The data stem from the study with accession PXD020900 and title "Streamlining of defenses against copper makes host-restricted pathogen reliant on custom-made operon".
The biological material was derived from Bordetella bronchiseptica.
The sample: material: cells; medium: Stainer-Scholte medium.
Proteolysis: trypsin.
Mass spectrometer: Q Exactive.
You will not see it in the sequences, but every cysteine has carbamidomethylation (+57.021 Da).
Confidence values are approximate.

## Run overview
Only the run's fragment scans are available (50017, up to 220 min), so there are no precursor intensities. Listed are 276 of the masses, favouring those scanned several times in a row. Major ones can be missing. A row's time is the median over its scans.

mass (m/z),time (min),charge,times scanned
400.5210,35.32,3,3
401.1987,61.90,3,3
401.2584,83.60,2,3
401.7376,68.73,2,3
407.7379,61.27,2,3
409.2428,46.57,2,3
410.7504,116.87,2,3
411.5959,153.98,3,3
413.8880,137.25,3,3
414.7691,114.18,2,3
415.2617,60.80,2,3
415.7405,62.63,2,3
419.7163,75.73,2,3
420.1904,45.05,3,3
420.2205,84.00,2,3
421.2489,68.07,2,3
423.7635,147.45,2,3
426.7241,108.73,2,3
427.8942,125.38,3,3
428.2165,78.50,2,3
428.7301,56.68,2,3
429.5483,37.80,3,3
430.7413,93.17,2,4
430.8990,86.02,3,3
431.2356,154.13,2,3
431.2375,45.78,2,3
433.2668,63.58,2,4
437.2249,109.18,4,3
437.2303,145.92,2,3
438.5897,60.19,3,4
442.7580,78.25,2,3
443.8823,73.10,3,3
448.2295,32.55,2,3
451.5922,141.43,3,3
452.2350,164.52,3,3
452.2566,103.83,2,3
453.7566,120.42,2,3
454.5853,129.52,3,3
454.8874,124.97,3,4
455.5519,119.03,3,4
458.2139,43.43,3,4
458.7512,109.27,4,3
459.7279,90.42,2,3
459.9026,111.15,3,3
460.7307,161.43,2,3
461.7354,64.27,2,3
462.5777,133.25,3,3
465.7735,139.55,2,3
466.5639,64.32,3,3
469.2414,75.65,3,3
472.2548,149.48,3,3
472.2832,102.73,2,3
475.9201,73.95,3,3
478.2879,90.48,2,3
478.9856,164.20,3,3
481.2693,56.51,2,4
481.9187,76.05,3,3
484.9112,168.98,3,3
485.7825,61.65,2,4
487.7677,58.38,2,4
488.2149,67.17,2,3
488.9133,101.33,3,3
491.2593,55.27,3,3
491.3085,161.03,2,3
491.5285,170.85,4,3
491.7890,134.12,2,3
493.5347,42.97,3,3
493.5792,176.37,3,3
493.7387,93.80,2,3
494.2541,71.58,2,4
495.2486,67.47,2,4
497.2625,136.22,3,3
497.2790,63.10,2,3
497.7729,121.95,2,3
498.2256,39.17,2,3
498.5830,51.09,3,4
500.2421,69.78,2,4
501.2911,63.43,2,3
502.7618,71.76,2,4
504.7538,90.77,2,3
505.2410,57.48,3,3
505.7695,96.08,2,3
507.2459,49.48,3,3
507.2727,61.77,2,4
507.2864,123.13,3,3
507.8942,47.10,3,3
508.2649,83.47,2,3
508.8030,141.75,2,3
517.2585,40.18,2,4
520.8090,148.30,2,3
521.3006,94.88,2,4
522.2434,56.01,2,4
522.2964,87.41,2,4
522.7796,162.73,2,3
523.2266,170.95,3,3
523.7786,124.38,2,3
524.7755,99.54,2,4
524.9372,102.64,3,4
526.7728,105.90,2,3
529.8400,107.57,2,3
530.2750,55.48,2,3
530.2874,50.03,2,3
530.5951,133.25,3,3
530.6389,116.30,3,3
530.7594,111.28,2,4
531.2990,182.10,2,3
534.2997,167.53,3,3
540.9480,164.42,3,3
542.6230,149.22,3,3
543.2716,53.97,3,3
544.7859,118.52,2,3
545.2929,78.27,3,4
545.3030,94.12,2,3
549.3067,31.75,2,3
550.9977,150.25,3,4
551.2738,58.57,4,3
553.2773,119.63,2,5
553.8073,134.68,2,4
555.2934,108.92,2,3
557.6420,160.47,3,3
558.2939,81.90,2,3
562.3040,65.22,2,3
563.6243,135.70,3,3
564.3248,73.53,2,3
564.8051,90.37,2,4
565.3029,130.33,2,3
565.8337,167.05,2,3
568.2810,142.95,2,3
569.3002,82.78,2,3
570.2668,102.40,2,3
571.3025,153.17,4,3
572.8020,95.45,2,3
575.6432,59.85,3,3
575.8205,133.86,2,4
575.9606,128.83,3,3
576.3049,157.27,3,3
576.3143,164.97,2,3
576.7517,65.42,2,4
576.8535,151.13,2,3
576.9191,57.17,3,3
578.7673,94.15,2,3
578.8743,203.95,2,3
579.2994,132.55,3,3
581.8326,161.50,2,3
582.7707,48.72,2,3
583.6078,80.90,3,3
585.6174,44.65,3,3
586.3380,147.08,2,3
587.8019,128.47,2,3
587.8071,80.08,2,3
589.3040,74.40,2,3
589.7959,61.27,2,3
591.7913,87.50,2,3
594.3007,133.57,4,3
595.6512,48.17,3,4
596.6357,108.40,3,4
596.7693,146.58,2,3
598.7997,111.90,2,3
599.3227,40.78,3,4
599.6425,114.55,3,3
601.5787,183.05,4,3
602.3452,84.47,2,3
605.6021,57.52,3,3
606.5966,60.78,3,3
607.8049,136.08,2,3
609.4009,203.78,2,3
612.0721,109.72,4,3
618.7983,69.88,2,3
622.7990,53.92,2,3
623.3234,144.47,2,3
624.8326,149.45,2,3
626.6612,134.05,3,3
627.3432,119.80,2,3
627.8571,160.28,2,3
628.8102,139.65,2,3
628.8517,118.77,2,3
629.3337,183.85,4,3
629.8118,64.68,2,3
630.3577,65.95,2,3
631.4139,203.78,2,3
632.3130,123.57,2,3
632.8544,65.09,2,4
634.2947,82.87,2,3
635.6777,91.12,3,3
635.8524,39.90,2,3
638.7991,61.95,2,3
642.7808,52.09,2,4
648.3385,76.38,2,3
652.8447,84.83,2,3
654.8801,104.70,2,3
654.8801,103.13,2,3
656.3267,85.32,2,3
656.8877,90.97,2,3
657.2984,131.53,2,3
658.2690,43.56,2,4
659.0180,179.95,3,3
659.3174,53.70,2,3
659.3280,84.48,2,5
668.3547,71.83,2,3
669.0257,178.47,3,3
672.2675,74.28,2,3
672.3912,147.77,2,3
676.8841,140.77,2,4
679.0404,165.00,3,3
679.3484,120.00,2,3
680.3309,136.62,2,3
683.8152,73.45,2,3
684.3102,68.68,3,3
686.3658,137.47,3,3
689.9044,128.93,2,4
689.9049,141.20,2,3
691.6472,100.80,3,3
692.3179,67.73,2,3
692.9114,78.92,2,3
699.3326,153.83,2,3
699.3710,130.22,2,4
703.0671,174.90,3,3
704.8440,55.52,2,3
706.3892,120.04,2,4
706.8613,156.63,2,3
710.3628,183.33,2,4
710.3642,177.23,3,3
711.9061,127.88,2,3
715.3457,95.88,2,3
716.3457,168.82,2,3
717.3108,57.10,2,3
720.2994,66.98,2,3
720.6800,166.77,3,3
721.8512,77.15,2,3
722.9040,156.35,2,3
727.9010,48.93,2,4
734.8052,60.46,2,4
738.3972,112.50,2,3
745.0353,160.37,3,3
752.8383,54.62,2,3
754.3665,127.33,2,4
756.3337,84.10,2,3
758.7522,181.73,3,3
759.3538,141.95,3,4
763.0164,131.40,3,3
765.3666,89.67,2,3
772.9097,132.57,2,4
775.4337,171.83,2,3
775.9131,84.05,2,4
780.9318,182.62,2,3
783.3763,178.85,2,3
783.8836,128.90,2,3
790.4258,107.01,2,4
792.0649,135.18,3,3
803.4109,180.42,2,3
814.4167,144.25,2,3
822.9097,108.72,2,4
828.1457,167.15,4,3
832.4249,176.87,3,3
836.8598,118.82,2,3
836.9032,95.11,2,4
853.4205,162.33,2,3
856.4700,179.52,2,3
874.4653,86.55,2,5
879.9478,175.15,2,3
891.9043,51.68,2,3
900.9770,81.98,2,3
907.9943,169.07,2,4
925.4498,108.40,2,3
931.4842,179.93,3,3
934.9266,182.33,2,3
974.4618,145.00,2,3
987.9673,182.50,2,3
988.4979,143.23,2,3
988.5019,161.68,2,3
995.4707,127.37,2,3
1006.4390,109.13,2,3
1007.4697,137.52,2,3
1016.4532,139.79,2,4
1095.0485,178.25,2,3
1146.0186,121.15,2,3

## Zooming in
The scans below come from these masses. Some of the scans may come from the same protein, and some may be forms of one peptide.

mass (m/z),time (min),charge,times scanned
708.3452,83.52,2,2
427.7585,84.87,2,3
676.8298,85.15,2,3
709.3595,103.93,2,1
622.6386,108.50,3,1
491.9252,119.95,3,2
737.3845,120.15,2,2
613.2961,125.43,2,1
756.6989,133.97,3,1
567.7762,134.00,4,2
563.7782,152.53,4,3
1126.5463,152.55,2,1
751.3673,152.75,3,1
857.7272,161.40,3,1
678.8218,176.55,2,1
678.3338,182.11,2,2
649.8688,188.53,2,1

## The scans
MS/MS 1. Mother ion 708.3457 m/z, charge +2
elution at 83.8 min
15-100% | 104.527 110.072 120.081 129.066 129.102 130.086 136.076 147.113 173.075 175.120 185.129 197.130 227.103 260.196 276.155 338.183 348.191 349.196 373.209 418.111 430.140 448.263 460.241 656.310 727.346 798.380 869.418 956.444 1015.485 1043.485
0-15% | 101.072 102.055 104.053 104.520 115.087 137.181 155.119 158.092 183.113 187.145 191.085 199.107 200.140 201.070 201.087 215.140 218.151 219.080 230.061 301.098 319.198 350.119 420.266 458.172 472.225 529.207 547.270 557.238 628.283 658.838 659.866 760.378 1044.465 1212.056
Annotated peaks: 102.055 imm. E; 104.053 imm. M; 129.102 y1-H2O; 130.086 y1-NH3; 147.113 y1; 191.085 a2; 201.070 b2-H2O; 219.080 b2; 276.155 y2; 373.209 y3; 458.172 b5; 460.241 y4; 547.270 y5; 557.238 b6; 656.310 b7; 727.346 b8; 760.378 y8; 798.380 b9; 869.418 b10; 956.444 b11; 1015.485 a12; 1043.485 b12
First choice: M(ox)AGAE(-h2o)VVAAASSPEK
P(correct): 85%
Also possible: none of these, 15%

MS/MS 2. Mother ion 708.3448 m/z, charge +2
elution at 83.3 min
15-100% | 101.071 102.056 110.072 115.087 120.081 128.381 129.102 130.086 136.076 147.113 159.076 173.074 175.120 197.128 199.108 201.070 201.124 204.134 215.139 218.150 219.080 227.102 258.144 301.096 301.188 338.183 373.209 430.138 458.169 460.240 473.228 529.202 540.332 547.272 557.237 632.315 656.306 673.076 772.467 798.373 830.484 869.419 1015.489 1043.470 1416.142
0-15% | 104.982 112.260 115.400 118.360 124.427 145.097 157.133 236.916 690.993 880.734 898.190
Same precursor as scan 1. The peaks in common include scan 1's b7, b9, b10, b12, y1, y3, y4 and y5.
Annotated peaks: 102.056 imm. E; 129.102 y1-H2O; 130.086 y1-NH3; 147.113 y1; 201.070 b2-H2O; 219.080 b2; 258.144 y2-H2O; 373.209 y3; 458.169 b5; 460.240 y4; 547.272 y5; 557.237 b6; 656.306 b7; 798.373 b9; 869.419 b10; 1015.489 a12; 1043.470 b12
First choice: M(ox)AGAE(-h2o)VVAAASSPEK
P(correct): 85%
Also possible: none of these, 15%

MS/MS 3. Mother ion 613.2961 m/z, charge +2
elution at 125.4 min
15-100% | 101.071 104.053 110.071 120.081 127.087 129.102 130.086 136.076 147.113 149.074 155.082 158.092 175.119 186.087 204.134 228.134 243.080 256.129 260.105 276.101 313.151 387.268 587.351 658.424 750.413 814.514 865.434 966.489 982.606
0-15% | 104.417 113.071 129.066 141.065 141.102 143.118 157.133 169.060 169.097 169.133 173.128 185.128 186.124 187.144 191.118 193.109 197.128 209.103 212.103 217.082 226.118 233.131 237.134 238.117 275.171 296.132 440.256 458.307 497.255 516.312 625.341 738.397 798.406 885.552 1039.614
Annotated peaks: 101.071 imm. Q; 104.053 imm. M; 136.076 imm. Y; 158.092 y1-NH3; 175.119 y1; 243.080 b2-NH3; 260.105 b2; 387.268 y3; 516.312 y4; 587.351 y5; 750.413 y6; 865.434 y7; 966.489 y8
First choice: MQTDYAELVR
P(correct): 99%
Also possible: nothing close
Likely interfering peptide: NAGPAGVTVVIAR, 2+, precursor 612.86. Ions: 186.087 b2; 458.307 y4; 658.424 y6; 814.514 y8; 885.552 y9; 982.606 y10

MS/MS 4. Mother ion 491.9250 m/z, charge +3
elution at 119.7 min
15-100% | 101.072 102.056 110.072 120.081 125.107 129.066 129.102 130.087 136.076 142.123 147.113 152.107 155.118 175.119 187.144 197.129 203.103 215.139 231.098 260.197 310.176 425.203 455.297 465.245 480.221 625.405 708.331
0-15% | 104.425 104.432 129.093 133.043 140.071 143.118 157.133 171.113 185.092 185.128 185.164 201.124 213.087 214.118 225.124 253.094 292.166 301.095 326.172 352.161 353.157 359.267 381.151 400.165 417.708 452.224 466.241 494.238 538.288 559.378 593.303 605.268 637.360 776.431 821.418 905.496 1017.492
Annotated peaks: 102.056 imm. E; 110.072 imm. H; 129.102 y1-H2O; 130.087 y1-NH3; 136.076 imm. Y; 147.113 y1; 187.144 a2; 197.129 b2-H2O; 215.139 b2; 292.166 y2-H2O; 310.176 y2; 326.172 b3-H2O; 352.161 int(DHV); 381.151 int(GADH); 425.203 y3; 465.245 int(DHVI); 538.288 y4; 637.360 y5; 1017.492 y9
First choice: LTELGADHVIDYK
P(correct): 99%
Also possible: nothing close

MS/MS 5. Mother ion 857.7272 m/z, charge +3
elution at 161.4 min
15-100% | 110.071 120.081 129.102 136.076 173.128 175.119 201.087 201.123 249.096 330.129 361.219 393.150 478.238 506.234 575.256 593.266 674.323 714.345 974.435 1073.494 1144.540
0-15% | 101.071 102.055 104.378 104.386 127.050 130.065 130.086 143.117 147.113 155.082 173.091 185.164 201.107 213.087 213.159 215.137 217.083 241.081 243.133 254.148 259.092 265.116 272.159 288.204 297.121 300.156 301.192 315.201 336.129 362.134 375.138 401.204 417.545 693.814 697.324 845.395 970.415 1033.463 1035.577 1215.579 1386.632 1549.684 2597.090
Annotated peaks: 102.055 imm. E; 110.071 imm. H; 136.076 imm. Y; 173.091 int(AE-CO); 173.128 a2; 175.119 y1; 201.087 int(AE); 201.123 b2; 215.137 int(LE-CO); 217.083 int(TD); 241.081 int(EE-H2O); 243.133 int(LE); 254.148 b3-H2O; 259.092 int(EE); 272.159 b3; 300.156 int(VAE); 330.129 int(AEE); 361.219 y3; 401.204 b4; 693.814 y13++; 697.324 y6-NH3; 714.345 y6; 845.395 y7; 974.435 y8; 1073.494 y9; 1144.540 y10; 1215.579 y11; 1386.632 y13; 1549.684 y14
First choice: TVAEEYSLEYGNAAVEMHTDSVR
P(correct): 99%
Also possible: nothing close

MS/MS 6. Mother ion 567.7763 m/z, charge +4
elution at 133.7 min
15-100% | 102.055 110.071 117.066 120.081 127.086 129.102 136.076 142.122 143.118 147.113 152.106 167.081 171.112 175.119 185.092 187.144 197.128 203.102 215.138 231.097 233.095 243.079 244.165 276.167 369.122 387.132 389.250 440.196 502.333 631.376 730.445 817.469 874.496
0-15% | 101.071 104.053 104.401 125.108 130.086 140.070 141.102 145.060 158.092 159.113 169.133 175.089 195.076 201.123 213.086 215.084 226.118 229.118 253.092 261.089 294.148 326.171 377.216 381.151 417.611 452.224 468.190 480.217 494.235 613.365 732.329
Annotated peaks: 101.071 imm. Q; 102.055 imm. E; 104.053 imm. M; 110.071 imm. H; 120.081 imm. F; 129.102 y1-H2O; 130.086 y1-NH3; 136.076 imm. Y; 147.113 y1; 187.144 a2; 197.128 b2-H2O; 215.138 b2; 294.148 y2; 326.171 b3-H2O; 377.216 y3-CH4SO
First choice: LTELGADHVIDYKQEDFM(ox)K
P(correct): 60%
Also possible: none of these, 40%
Likely interfering peptide: EMGSVELLTR, 2+, precursor 567.79. Ions: 175.119 y1; 261.089 b2; 276.167 y2; 389.250 y3; 502.333 y4; 631.376 y5; 730.445 y6; 874.496 y8

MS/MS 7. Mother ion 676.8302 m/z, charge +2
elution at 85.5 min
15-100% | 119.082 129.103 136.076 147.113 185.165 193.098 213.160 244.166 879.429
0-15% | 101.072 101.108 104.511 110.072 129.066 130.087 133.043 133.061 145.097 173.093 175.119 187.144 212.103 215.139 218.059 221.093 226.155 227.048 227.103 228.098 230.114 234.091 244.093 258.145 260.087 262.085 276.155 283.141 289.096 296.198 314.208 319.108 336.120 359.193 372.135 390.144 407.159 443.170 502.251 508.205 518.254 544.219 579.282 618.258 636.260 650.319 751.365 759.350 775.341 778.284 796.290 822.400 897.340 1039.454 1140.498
Annotated peaks: 101.072 int(GA-CO); 101.108 imm. K; 129.066 int(GA); 129.103 y1-H2O; 130.087 y1-NH3; 133.043 imm. C(cam); 136.076 imm. Y; 145.097 int(AT-CO); 147.113 y1; 173.093 int(AT); 185.165 a2; 187.144 int(LT-CO); 193.098 int(GY-CO); 212.103 int(GAT-H2O); 213.160 b2; 215.139 int(LT); 218.059 int(CG); 221.093 int(GY); 226.155 y2-H2O; 230.114 int(GAT); 234.091 int(TC-CO); 244.166 y2; 262.085 int(TC); 289.096 int(CGA); 296.198 b3-H2O; 314.208 b3; 319.108 int(TCG); 336.120 int(GYD); 359.193 y3; 390.144 int(TCGA); 407.159 int(AGYD); 579.282 y5; 650.319 y6; 751.365 y7; 822.400 y8; 879.429 y9; 1039.454 y10; 1140.498 y11
First choice: VLTCGATAGYDPK
P(correct): 99%
Also possible: nothing close

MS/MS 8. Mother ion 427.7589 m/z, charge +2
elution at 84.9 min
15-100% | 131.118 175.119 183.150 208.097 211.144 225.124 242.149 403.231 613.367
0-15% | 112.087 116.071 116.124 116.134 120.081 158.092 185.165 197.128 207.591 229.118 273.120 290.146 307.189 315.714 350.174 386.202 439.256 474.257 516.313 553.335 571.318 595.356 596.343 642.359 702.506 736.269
Annotated peaks: 112.087 imm. R-NH3; 158.092 y1-NH3; 175.119 y1; 183.150 int(PI-CO); 211.144 int(PI); 225.124 b2-NH3; 229.118 int(ID); 242.149 b2; 273.120 y2-NH3; 290.146 y2; 307.189 y5++; 386.202 y3-NH3; 403.231 y3; 439.256 int(PIID); 516.313 y4; 595.356 y5-H2O; 596.343 y5-NH3; 613.367 y5
First choice: LQPIIDR
P(correct): 99%
Also possible: nothing close

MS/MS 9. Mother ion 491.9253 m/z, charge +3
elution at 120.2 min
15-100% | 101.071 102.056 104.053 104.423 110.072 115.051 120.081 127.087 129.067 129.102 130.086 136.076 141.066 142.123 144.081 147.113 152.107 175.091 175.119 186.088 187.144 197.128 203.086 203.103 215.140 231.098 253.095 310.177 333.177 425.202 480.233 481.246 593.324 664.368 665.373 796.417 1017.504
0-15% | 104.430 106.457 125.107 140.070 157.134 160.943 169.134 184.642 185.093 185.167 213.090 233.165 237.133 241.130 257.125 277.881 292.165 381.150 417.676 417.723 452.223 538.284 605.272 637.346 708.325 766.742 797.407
The same precursor as scan 4. The peaks in common include scan 4's b2, y1, y2, y3, y4, y5 and y9.
Annotated peaks: 102.056 imm. E; 110.072 imm. H; 129.102 y1-H2O; 130.086 y1-NH3; 136.076 imm. Y; 147.113 y1; 187.144 a2; 197.128 b2-H2O; 215.140 b2; 292.165 y2-H2O; 310.177 y2; 381.150 int(GADH); 425.202 y3; 538.284 y4; 637.346 y5; 1017.504 y9
First choice: LTELGADHVIDYK
P(correct): 99%
Also possible: nothing close

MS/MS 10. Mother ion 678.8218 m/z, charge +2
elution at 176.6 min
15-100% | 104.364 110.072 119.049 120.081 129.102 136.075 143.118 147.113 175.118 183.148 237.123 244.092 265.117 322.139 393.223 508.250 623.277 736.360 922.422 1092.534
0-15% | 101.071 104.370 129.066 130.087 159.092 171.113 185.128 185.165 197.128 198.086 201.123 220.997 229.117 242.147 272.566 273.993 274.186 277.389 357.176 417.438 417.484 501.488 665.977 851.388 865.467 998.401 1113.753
Annotated peaks: 120.081 imm. F; 136.075 imm. Y; 143.118 int(GL-CO); 171.113 int(GL); 175.118 y1; 185.128 int(LA); 201.123 int(DI-CO); 229.117 int(DI); 237.123 a2; 265.117 b2; 322.139 b3; 357.176 int(GLAD); 393.223 y3; 508.250 y4; 623.277 y5; 736.360 y6; 851.388 y7; 922.422 y8; 1092.534 y10
First choice: TYGLADIN(deam)DAFR
P(correct): 99%
Also possible: nothing close

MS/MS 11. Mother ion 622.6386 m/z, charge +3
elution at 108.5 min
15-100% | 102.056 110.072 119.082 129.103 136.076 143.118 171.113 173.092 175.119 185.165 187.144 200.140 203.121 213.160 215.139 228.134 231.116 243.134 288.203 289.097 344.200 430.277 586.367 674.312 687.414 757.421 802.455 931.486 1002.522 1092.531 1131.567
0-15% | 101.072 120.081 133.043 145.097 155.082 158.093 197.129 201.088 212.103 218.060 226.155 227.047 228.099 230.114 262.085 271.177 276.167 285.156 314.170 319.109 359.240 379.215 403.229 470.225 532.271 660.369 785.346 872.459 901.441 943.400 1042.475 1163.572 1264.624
Compared with scan 7, the neutral mass is about 513.25 Da heavier. Shared peaks include scan 7's b2. Moved by the same mass: that scan's y1 to 660.369 (y5 here), y2 to 757.421 (y6 here), y5 to 1092.531 (y9 here), y6 to 1163.572 (y10 here), y7 to 1264.624 (y11 here).
Annotated peaks: 102.056 imm. E; 133.043 imm. C(cam); 136.076 imm. Y; 158.093 y1-NH3; 175.119 y1; 185.165 a2; 212.103 int(GAT-H2O); 213.160 b2; 230.114 int(GAT); 271.177 y2-NH3; 288.203 y2; 289.097 int(CGA); 319.109 int(TCG); 379.215 y6++; 403.229 y3; 470.225 int(DPKE); 532.271 y4; 660.369 y5; 757.421 y6; 1092.531 y9; 1163.572 y10; 1264.624 y11
First choice: VLTCGATAGYDPKEDLR
P(correct): 99%
Also possible: nothing close

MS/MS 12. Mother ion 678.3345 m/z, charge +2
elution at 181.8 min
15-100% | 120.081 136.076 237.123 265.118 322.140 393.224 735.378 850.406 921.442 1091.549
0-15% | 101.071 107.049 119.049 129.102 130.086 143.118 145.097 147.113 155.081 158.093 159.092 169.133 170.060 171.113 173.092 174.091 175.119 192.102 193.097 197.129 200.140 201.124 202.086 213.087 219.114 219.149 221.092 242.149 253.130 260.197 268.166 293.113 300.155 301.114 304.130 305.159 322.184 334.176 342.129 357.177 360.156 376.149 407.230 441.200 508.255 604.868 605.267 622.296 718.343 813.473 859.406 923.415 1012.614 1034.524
Compared with scan 10, the neutral mass is about 0.97 Da lighter. The peaks in common include scan 10's b2, b3, y1, y3 and y4. Shifted by that mass: scan 10's y5 to 622.296, y6 to 735.378, y7 to 850.406, y8 to 921.442, y10 to 1091.549.
Annotated peaks: 120.081 imm. F; 136.076 imm. Y; 143.118 int(GL-CO); 158.093 y1-NH3; 171.113 int(GL); 175.119 y1; 193.097 int(YG-CO); 219.114 int(AF); 221.092 int(YG); 237.123 a2; 242.149 int(GLA); 265.118 b2; 300.155 int(LAD); 301.114 int(NDA); 304.130 b3-H2O; 305.159 y2-NH3; 322.140 b3; 322.184 y2; 334.176 int(YGL); 357.177 int(GLAD); 393.224 y3; 508.255 y4; 605.267 y5-NH3; 622.296 y5; 735.378 y6; 850.406 y7; 921.442 y8; 1034.524 y9; 1091.549 y10
First choice: TYGLADINDAFR
P(correct): 99%
Also possible: nothing close

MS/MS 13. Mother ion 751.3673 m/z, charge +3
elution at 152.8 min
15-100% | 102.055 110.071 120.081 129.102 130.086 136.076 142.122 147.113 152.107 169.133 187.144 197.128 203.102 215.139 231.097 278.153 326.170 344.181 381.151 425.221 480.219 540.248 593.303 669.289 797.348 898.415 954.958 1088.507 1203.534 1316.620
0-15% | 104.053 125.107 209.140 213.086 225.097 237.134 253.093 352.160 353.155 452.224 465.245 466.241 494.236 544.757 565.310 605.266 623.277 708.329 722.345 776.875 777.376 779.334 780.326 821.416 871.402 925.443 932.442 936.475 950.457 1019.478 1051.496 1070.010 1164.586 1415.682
Relative to scan 9, this peptide measures about 778.33 Da heavier. Recurring here: scan 9's b2 and y1. Shifted by that mass: that scan's y2 to 1088.507 (y8 here), y3 to 1203.534 (y9 here), y4 to 1316.620 (y10 here), y5 to 1415.682 (y11 here).
Annotated peaks: 102.055 imm. E; 104.053 imm. M; 110.071 imm. H; 120.081 imm. F; 129.102 y1-H2O; 130.086 y1-NH3; 136.076 imm. Y; 147.113 y1; 187.144 a2; 197.128 b2-H2O; 203.102 int(TE-CO); 209.140 int(HV-CO); 213.086 int(TE-H2O); 215.139 b2; 225.097 int(DH-CO); 231.097 int(TE); 237.134 int(HV); 253.093 int(DH); 278.153 y2; 326.170 b3-H2O; 344.181 b3; 352.160 int(DHV); 381.151 int(GADH); 425.221 y3; 465.245 int(DHVI); 540.248 y4; 544.757 y8++; 669.289 y5; 776.875 y12++; 777.376 y12++ iso1; 779.334 y6-H2O; 780.326 y6-NH3; 797.348 y6; 898.415 y15++; 925.443 y7; 936.475 b9; 954.958 y16++; 1019.478 y17++; 1070.010 y18++; 1088.507 y8; 1164.586 b11; 1203.534 y9; 1316.620 y10; 1415.682 y11
First choice: LTELGADHVIDYKQEDFMK
P(correct): 99%
Also possible: nothing close

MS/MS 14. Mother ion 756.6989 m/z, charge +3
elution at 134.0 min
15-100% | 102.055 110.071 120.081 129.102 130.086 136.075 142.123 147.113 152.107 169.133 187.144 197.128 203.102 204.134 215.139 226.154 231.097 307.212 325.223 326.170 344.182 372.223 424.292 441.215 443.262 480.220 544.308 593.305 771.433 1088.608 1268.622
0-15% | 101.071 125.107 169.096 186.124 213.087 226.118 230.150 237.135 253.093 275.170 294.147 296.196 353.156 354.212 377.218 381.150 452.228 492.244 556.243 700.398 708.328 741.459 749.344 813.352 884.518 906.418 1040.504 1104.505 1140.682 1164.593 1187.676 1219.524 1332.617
Relative to scan 13, the neutral mass is about 15.99 Da heavier. Recurring here: that scan's b2, b3, b11 and y1. Shifted by that mass: scan 13's y2 to 294.147, y3 to 441.215, y4 to 556.243, y6 to 813.352, y8 to 1104.505.
Annotated peaks: 101.071 imm. Q; 102.055 imm. E; 110.071 imm. H; 120.081 imm. F; 129.102 y1-H2O; 130.086 y1-NH3; 136.075 imm. Y; 147.113 y1; 187.144 a2; 197.128 b2-H2O; 215.139 b2; 230.150 y2-CH4SO; 294.147 y2; 326.170 b3-H2O; 344.182 b3; 377.218 y3-CH4SO; 381.150 int(GADH); 441.215 y3; 492.244 y4-CH4SO; 556.243 y4; 749.344 y6-CH4SO; 813.352 y6; 906.418 y15++; 1040.504 y8-CH4SO; 1104.505 y8; 1164.593 b11; 1219.524 y9; 1268.622 y10-CH4SO; 1332.617 y10
First choice: LTELGADHVIDYKQEDFM(ox)K
P(correct): 99%
Also possible: nothing close
Likely interfering peptide: KPVVGFIAGVTAPAGK, 2+, precursor 756.45. Ions: 204.134 y2; 226.154 b2; 275.170 y3; 325.223 b3; 372.223 y4; 424.292 b4; 443.262 y5; 544.308 y6; 700.398 y8; 771.433 y9; 884.518 y10; 1088.608 y12; 1140.682 b12; 1187.676 y13

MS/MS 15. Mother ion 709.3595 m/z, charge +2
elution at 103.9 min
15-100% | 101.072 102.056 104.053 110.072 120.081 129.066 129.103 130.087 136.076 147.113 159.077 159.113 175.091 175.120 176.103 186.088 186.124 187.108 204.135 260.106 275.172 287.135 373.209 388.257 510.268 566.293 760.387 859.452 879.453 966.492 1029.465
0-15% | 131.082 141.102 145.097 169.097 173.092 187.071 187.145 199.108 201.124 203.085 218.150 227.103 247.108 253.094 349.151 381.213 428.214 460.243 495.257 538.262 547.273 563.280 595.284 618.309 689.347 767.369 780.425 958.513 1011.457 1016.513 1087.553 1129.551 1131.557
Relative to scan 1, this peptide measures about 2.03 Da heavier. Recurring here: that scan's y1, y3, y4, y5 and y8.
Annotated peaks: 102.056 imm. E; 104.053 imm. M; 129.103 y1-H2O; 130.087 y1-NH3; 147.113 y1; 175.091 a2; 203.085 b2; 260.106 b3; 373.209 y3; 460.243 y4; 547.273 y5; 618.309 y6; 689.347 y7; 760.387 y8; 859.452 y9; 958.513 y10
First choice: MAGAEVVAAASSPEK
P(correct): 90%
Also possible: nothing close
Likely interfering peptide: VSVDHGTAFDIAGK, 2+, precursor 708.86. Ions: 187.108 b2; 204.135 y2; 275.172 y3; 388.257 y4; 538.262 b5; 595.284 b6; 767.369 b8; 879.453 y9; 1016.513 y10; 1029.465 b10

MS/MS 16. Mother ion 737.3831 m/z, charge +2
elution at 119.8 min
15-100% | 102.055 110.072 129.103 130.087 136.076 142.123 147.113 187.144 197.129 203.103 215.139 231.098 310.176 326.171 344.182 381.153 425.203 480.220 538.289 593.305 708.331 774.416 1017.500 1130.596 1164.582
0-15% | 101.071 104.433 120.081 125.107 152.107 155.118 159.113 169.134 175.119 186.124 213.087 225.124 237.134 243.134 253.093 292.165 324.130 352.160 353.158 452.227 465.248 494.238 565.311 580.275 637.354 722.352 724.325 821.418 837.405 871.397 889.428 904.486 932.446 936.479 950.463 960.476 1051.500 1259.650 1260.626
The same neutral mass as scan 4, in a different charge state and at about the same time. Shared peaks include that scan's b2, y1, y2, y3, y4, y5 and y9.
Annotated peaks: 102.055 imm. E; 110.072 imm. H; 129.103 y1-H2O; 130.087 y1-NH3; 136.076 imm. Y; 147.113 y1; 187.144 a2; 197.129 b2-H2O; 203.103 int(TE-CO); 213.087 int(TE-H2O); 215.139 b2; 225.124 int(EL-H2O); 231.098 int(TE); 237.134 int(HV); 243.134 int(EL); 253.093 int(DH); 292.165 y2-H2O; 310.176 y2; 324.130 int(ADH); 326.171 b3-H2O; 344.182 b3; 352.160 int(DHV); 381.153 int(GADH); 425.203 y3; 465.248 int(DHVI); 538.289 y4; 637.354 y5; 774.416 y6; 837.405 b8; 936.479 b9; 960.476 y8; 1017.500 y9; 1130.596 y10; 1164.582 b11
First choice: LTELGADHVIDYK
P(correct): 99%
Also possible: nothing close

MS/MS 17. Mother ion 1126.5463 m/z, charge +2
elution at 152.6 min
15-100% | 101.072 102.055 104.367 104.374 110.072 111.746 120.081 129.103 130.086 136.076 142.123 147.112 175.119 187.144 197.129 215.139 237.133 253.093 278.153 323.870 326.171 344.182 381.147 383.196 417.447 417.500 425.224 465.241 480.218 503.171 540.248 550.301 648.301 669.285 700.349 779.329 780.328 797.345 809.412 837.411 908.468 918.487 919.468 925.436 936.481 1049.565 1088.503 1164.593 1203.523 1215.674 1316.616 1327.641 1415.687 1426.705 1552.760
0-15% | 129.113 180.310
The same neutral mass as scan 13, in a different charge state and at about the same time. Shared peaks include that scan's y4, y5, y6, y7, y8, y9, y10 and y11.
Annotated peaks: 101.072 imm. Q; 102.055 imm. E; 110.072 imm. H; 120.081 imm. F; 129.103 y1-H2O; 130.086 y1-NH3; 136.076 imm. Y; 147.112 y1; 187.144 a2; 197.129 b2-H2O; 215.139 b2; 237.133 int(HV); 253.093 int(DH); 278.153 y2; 326.171 b3-H2O; 344.182 b3; 425.224 y3; 540.248 y4; 669.285 y5; 700.349 b7; 779.329 y6-H2O; 780.328 y6-NH3; 797.345 y6; 809.412 a8; 837.411 b8; 925.436 y7; 936.481 b9; 1049.565 b10; 1088.503 y8; 1164.593 b11; 1203.523 y9; 1316.616 y10; 1327.641 b12; 1415.687 y11; 1552.760 y12
First choice: LTELGADHVIDYKQEDFMK
P(correct): 99%
Also possible: nothing close

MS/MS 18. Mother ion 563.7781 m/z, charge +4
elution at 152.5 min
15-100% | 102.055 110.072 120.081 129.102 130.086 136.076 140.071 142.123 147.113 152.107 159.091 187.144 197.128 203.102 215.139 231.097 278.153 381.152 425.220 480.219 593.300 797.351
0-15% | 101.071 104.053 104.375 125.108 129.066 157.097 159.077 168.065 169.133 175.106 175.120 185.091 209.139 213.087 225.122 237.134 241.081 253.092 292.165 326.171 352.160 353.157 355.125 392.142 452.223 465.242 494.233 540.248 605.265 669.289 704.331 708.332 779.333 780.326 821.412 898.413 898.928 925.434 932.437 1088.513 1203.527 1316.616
The same neutral mass as scan 13, in a different charge state and at about the same time. Recurring here: that scan's y4, y5, y6, y7, y8, y9, y10 and y15++.
Annotated peaks: 101.071 imm. Q; 102.055 imm. E; 104.053 imm. M; 110.072 imm. H; 120.081 imm. F; 129.066 int(GA); 129.102 y1-H2O; 130.086 y1-NH3; 136.076 imm. Y; 147.113 y1; 187.144 a2; 197.128 b2-H2O; 203.102 int(TE-CO); 209.139 int(HV-CO); 213.087 int(TE-H2O); 215.139 b2; 231.097 int(TE); 237.134 int(HV); 253.092 int(DH); 278.153 y2; 292.165 int(YK); 326.171 b3-H2O; 352.160 int(DHV); 381.152 int(GADH); 392.142 int(EDF); 425.220 y3; 465.242 int(DHVI); 540.248 y4; 669.289 y5; 779.333 y6-H2O; 780.326 y6-NH3; 797.351 y6; 898.413 y15++; 925.434 y7; 1088.513 y8; 1203.527 y9; 1316.616 y10
First choice: LTELGADHVIDYKQEDFMK
P(correct): 99%
Also possible: nothing close

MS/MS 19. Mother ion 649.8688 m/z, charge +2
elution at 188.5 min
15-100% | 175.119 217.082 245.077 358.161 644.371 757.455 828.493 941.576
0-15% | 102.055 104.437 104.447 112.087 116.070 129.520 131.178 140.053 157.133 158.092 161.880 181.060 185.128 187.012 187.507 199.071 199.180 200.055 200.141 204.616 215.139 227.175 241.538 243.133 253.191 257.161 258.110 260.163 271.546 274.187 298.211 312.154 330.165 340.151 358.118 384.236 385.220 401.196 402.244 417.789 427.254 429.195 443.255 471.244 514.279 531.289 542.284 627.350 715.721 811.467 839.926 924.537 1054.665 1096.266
Annotated peaks: 102.055 imm. E; 112.087 imm. R-NH3; 157.133 int(IA-CO); 158.092 y1-NH3; 175.119 y1; 185.128 int(IA); 199.180 int(LI-CO); 215.139 int(EL-CO); 217.082 a2; 227.175 int(LI); 243.133 int(EL); 245.077 b2; 257.161 y2-NH3; 258.110 int(EQ); 274.187 y2; 298.211 int(LIA); 330.165 a3; 340.151 b3-H2O; 358.161 b3; 384.236 y3-H2O; 385.220 y3-NH3; 402.244 y3; 427.254 int(ELIA); 471.244 b4; 531.289 y4; 542.284 b5; 627.350 y5-NH3; 644.371 y5; 757.455 y6; 811.467 y7-NH3; 828.493 y7; 941.576 y8; 1054.665 y9
First choice: DELIALLEQVR
P(correct): 99%
Also possible: nothing close

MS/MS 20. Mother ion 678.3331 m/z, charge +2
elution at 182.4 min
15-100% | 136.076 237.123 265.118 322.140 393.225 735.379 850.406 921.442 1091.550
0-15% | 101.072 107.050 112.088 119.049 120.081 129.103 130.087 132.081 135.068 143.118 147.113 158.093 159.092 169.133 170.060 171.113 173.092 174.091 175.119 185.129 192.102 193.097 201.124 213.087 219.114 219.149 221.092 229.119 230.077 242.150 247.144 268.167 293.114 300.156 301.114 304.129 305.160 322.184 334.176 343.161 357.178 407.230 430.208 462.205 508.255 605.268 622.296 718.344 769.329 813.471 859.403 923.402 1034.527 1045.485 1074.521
The same precursor as scan 12. The peaks in common include that scan's y3, y4, y5, y6, y7, y8, y9 and y10.
Annotated peaks: 112.088 imm. R-NH3; 120.081 imm. F; 136.076 imm. Y; 143.118 int(GL-CO); 158.093 y1-NH3; 171.113 int(GL); 175.119 y1; 185.129 int(LA); 193.097 int(YG-CO); 201.124 int(DI-CO); 219.114 int(AF); 221.092 int(YG); 229.119 int(DI); 230.077 int(ND); 237.123 a2; 242.150 int(GLA); 265.118 b2; 300.156 int(LAD); 301.114 int(NDA); 304.129 b3-H2O; 305.160 y2-NH3; 322.140 b3; 322.184 y2; 334.176 int(YGL); 343.161 int(DIN); 357.178 int(GLAD); 393.225 y3; 508.255 y4; 605.268 y5-NH3; 622.296 y5; 735.379 y6; 850.406 y7; 921.442 y8; 1034.527 y9; 1074.521 y10-NH3; 1091.550 y10
First choice: TYGLADINDAFR
P(correct): 99%
Also possible: nothing close

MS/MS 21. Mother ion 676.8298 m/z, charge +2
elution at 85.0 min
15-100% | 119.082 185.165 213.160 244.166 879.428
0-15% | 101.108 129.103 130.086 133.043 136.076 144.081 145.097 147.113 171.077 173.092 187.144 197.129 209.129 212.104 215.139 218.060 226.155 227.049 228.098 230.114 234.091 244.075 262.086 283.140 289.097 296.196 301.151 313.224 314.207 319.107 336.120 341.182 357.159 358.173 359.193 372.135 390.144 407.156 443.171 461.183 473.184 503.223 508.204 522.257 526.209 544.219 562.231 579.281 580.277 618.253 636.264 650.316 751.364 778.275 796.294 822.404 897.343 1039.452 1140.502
Same precursor as scan 7. Shared peaks include scan 7's y3, y5, y6, y7, y8, y9, y10 and y11.
Annotated peaks: 101.108 imm. K; 129.103 y1-H2O; 130.086 y1-NH3; 133.043 imm. C(cam); 136.076 imm. Y; 145.097 int(AT-CO); 147.113 y1; 173.092 int(AT); 185.165 a2; 187.144 int(LT-CO); 197.129 int(LT-H2O); 212.104 int(GAT-H2O); 213.160 b2; 215.139 int(LT); 218.060 int(CG); 226.155 y2-H2O; 230.114 int(GAT); 234.091 int(TC-CO); 244.075 int(TC-H2O); 244.166 y2; 262.086 int(TC); 289.097 int(CGA); 296.196 b3-H2O; 301.151 int(GATA); 314.207 b3; 319.107 int(TCG); 336.120 int(GYD); 341.182 y3-H2O; 359.193 y3; 390.144 int(TCGA); 407.156 int(AGYD); 522.257 y4; 579.281 y5; 650.316 y6; 751.364 y7; 822.404 y8; 879.428 y9; 1039.452 y10; 1140.502 y11
First choice: VLTCGATAGYDPK
P(correct): 99%
Also possible: nothing close

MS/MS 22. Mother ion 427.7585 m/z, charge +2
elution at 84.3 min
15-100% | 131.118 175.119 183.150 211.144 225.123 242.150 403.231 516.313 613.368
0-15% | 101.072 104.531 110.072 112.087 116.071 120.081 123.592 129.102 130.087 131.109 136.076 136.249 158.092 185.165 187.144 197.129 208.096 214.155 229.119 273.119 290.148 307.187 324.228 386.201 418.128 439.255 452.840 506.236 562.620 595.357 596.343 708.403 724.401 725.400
Same precursor as scan 8. Shared peaks include scan 8's b2, y1, y2, y3, y4, y5 and y5++.
Annotated peaks: 101.072 imm. Q; 112.087 imm. R-NH3; 158.092 y1-NH3; 175.119 y1; 183.150 int(PI-CO); 211.144 int(PI); 214.155 a2; 225.123 b2-NH3; 229.119 int(ID); 242.150 b2; 273.119 y2-NH3; 290.148 y2; 307.187 y5++; 324.228 int(PII); 386.201 y3-NH3; 403.231 y3; 439.255 int(PIID); 516.313 y4; 595.357 y5-H2O; 596.343 y5-NH3; 613.368 y5; 724.401 y6-NH3
First choice: LQPIIDR
P(correct): 99%
Also possible: nothing close

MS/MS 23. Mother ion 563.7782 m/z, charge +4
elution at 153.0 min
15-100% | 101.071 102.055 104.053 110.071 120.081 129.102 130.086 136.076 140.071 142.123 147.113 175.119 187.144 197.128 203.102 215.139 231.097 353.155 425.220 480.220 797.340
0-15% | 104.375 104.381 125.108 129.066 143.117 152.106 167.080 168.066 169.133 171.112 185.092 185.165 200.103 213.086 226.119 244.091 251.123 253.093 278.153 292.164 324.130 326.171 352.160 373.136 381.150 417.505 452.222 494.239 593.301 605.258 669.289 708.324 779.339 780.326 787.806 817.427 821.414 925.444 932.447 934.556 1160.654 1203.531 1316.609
Same precursor as scan 18. Shared peaks include that scan's y1, y2, y3, y5, y6, y7, y9 and y10.
Annotated peaks: 101.071 imm. Q; 102.055 imm. E; 104.053 imm. M; 110.071 imm. H; 120.081 imm. F; 129.066 int(GA); 129.102 y1-H2O; 130.086 y1-NH3; 136.076 imm. Y; 143.117 int(LG-CO); 147.113 y1; 171.112 int(LG); 187.144 a2; 197.128 b2-H2O; 203.102 int(TE-CO); 213.086 int(TE-H2O); 215.139 b2; 231.097 int(TE); 244.091 int(GAD); 253.093 int(DH); 278.153 y2; 292.164 int(YK); 324.130 int(ADH); 326.171 b3-H2O; 352.160 int(DHV); 373.136 int(QED); 381.150 int(GADH); 425.220 y3; 669.289 y5; 779.339 y6-H2O; 780.326 y6-NH3; 797.340 y6; 925.444 y7; 1203.531 y9; 1316.609 y10
First choice: LTELGADHVIDYKQEDFMK
P(correct): 99%
Also possible: nothing close

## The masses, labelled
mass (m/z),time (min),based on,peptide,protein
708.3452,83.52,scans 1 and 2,M(ox)AGAE(-h2o)VVAAASSPEK,Chlorophyll synthesis pathway protein BchC (A0ABR4RH52)
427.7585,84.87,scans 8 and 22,LQPIIDR,Chlorophyll synthesis pathway protein BchC (A0ABR4RH52)
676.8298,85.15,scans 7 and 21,VLTCGATAGYDPK,Chlorophyll synthesis pathway protein BchC (A0ABR4RH52)
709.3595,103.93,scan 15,MAGAEVVAAASSPEK,Chlorophyll synthesis pathway protein BchC (A0ABR4RH52)
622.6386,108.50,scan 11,VLTCGATAGYDPKEDLR,Chlorophyll synthesis pathway protein BchC (A0ABR4RH52)
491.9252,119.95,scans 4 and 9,LTELGADHVIDYK,Chlorophyll synthesis pathway protein BchC (A0ABR4RH52)
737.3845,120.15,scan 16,LTELGADHVIDYK,Chlorophyll synthesis pathway protein BchC (A0ABR4RH52)
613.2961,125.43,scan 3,MQTDYAELVR,apt
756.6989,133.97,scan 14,LTELGADHVIDYKQEDFM(ox)K,Chlorophyll synthesis pathway protein BchC (A0ABR4RH52)
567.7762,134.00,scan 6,LTELGADHVIDYKQEDFM(ox)K (uncertain),"Chlorophyll synthesis pathway protein BchC (A0ABR4RH52), if the peptide is right"
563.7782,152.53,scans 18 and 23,LTELGADHVIDYKQEDFMK,Chlorophyll synthesis pathway protein BchC (A0ABR4RH52)
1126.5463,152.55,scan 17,LTELGADHVIDYKQEDFMK,Chlorophyll synthesis pathway protein BchC (A0ABR4RH52)
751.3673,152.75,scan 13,LTELGADHVIDYKQEDFMK,Chlorophyll synthesis pathway protein BchC (A0ABR4RH52)
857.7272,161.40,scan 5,TVAEEYSLEYGNAAVEMHTDSVR,apt
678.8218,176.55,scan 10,TYGLADIN(deam)DAFR,Chlorophyll synthesis pathway protein BchC (A0ABR4RH52)
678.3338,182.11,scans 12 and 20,TYGLADINDAFR,Chlorophyll synthesis pathway protein BchC (A0ABR4RH52)
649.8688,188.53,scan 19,DELIALLEQVR,Chlorophyll synthesis pathway protein BchC (A0ABR4RH52)

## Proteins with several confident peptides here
- Scans 1, 2, 4, 7, 8, 9, 10, 11, 12, 13, 14, 15, 16, 17, 18, 19, 20, 21, 22 and 23: 8 peptides of Chlorophyll synthesis pathway protein BchC (L490_0932, A0ABR4RH52). These scans cover residues 176-190, 194-212, 255-271, 289-299 and 303-321 of its 336 residues. Scan 6 may belong here too.
- Scans 3 and 5: 2 peptides of Adenine phosphoribosyltransferase (apt, Q7WEY7). These scans cover residues 10-19 and 102-124 of its 191 residues.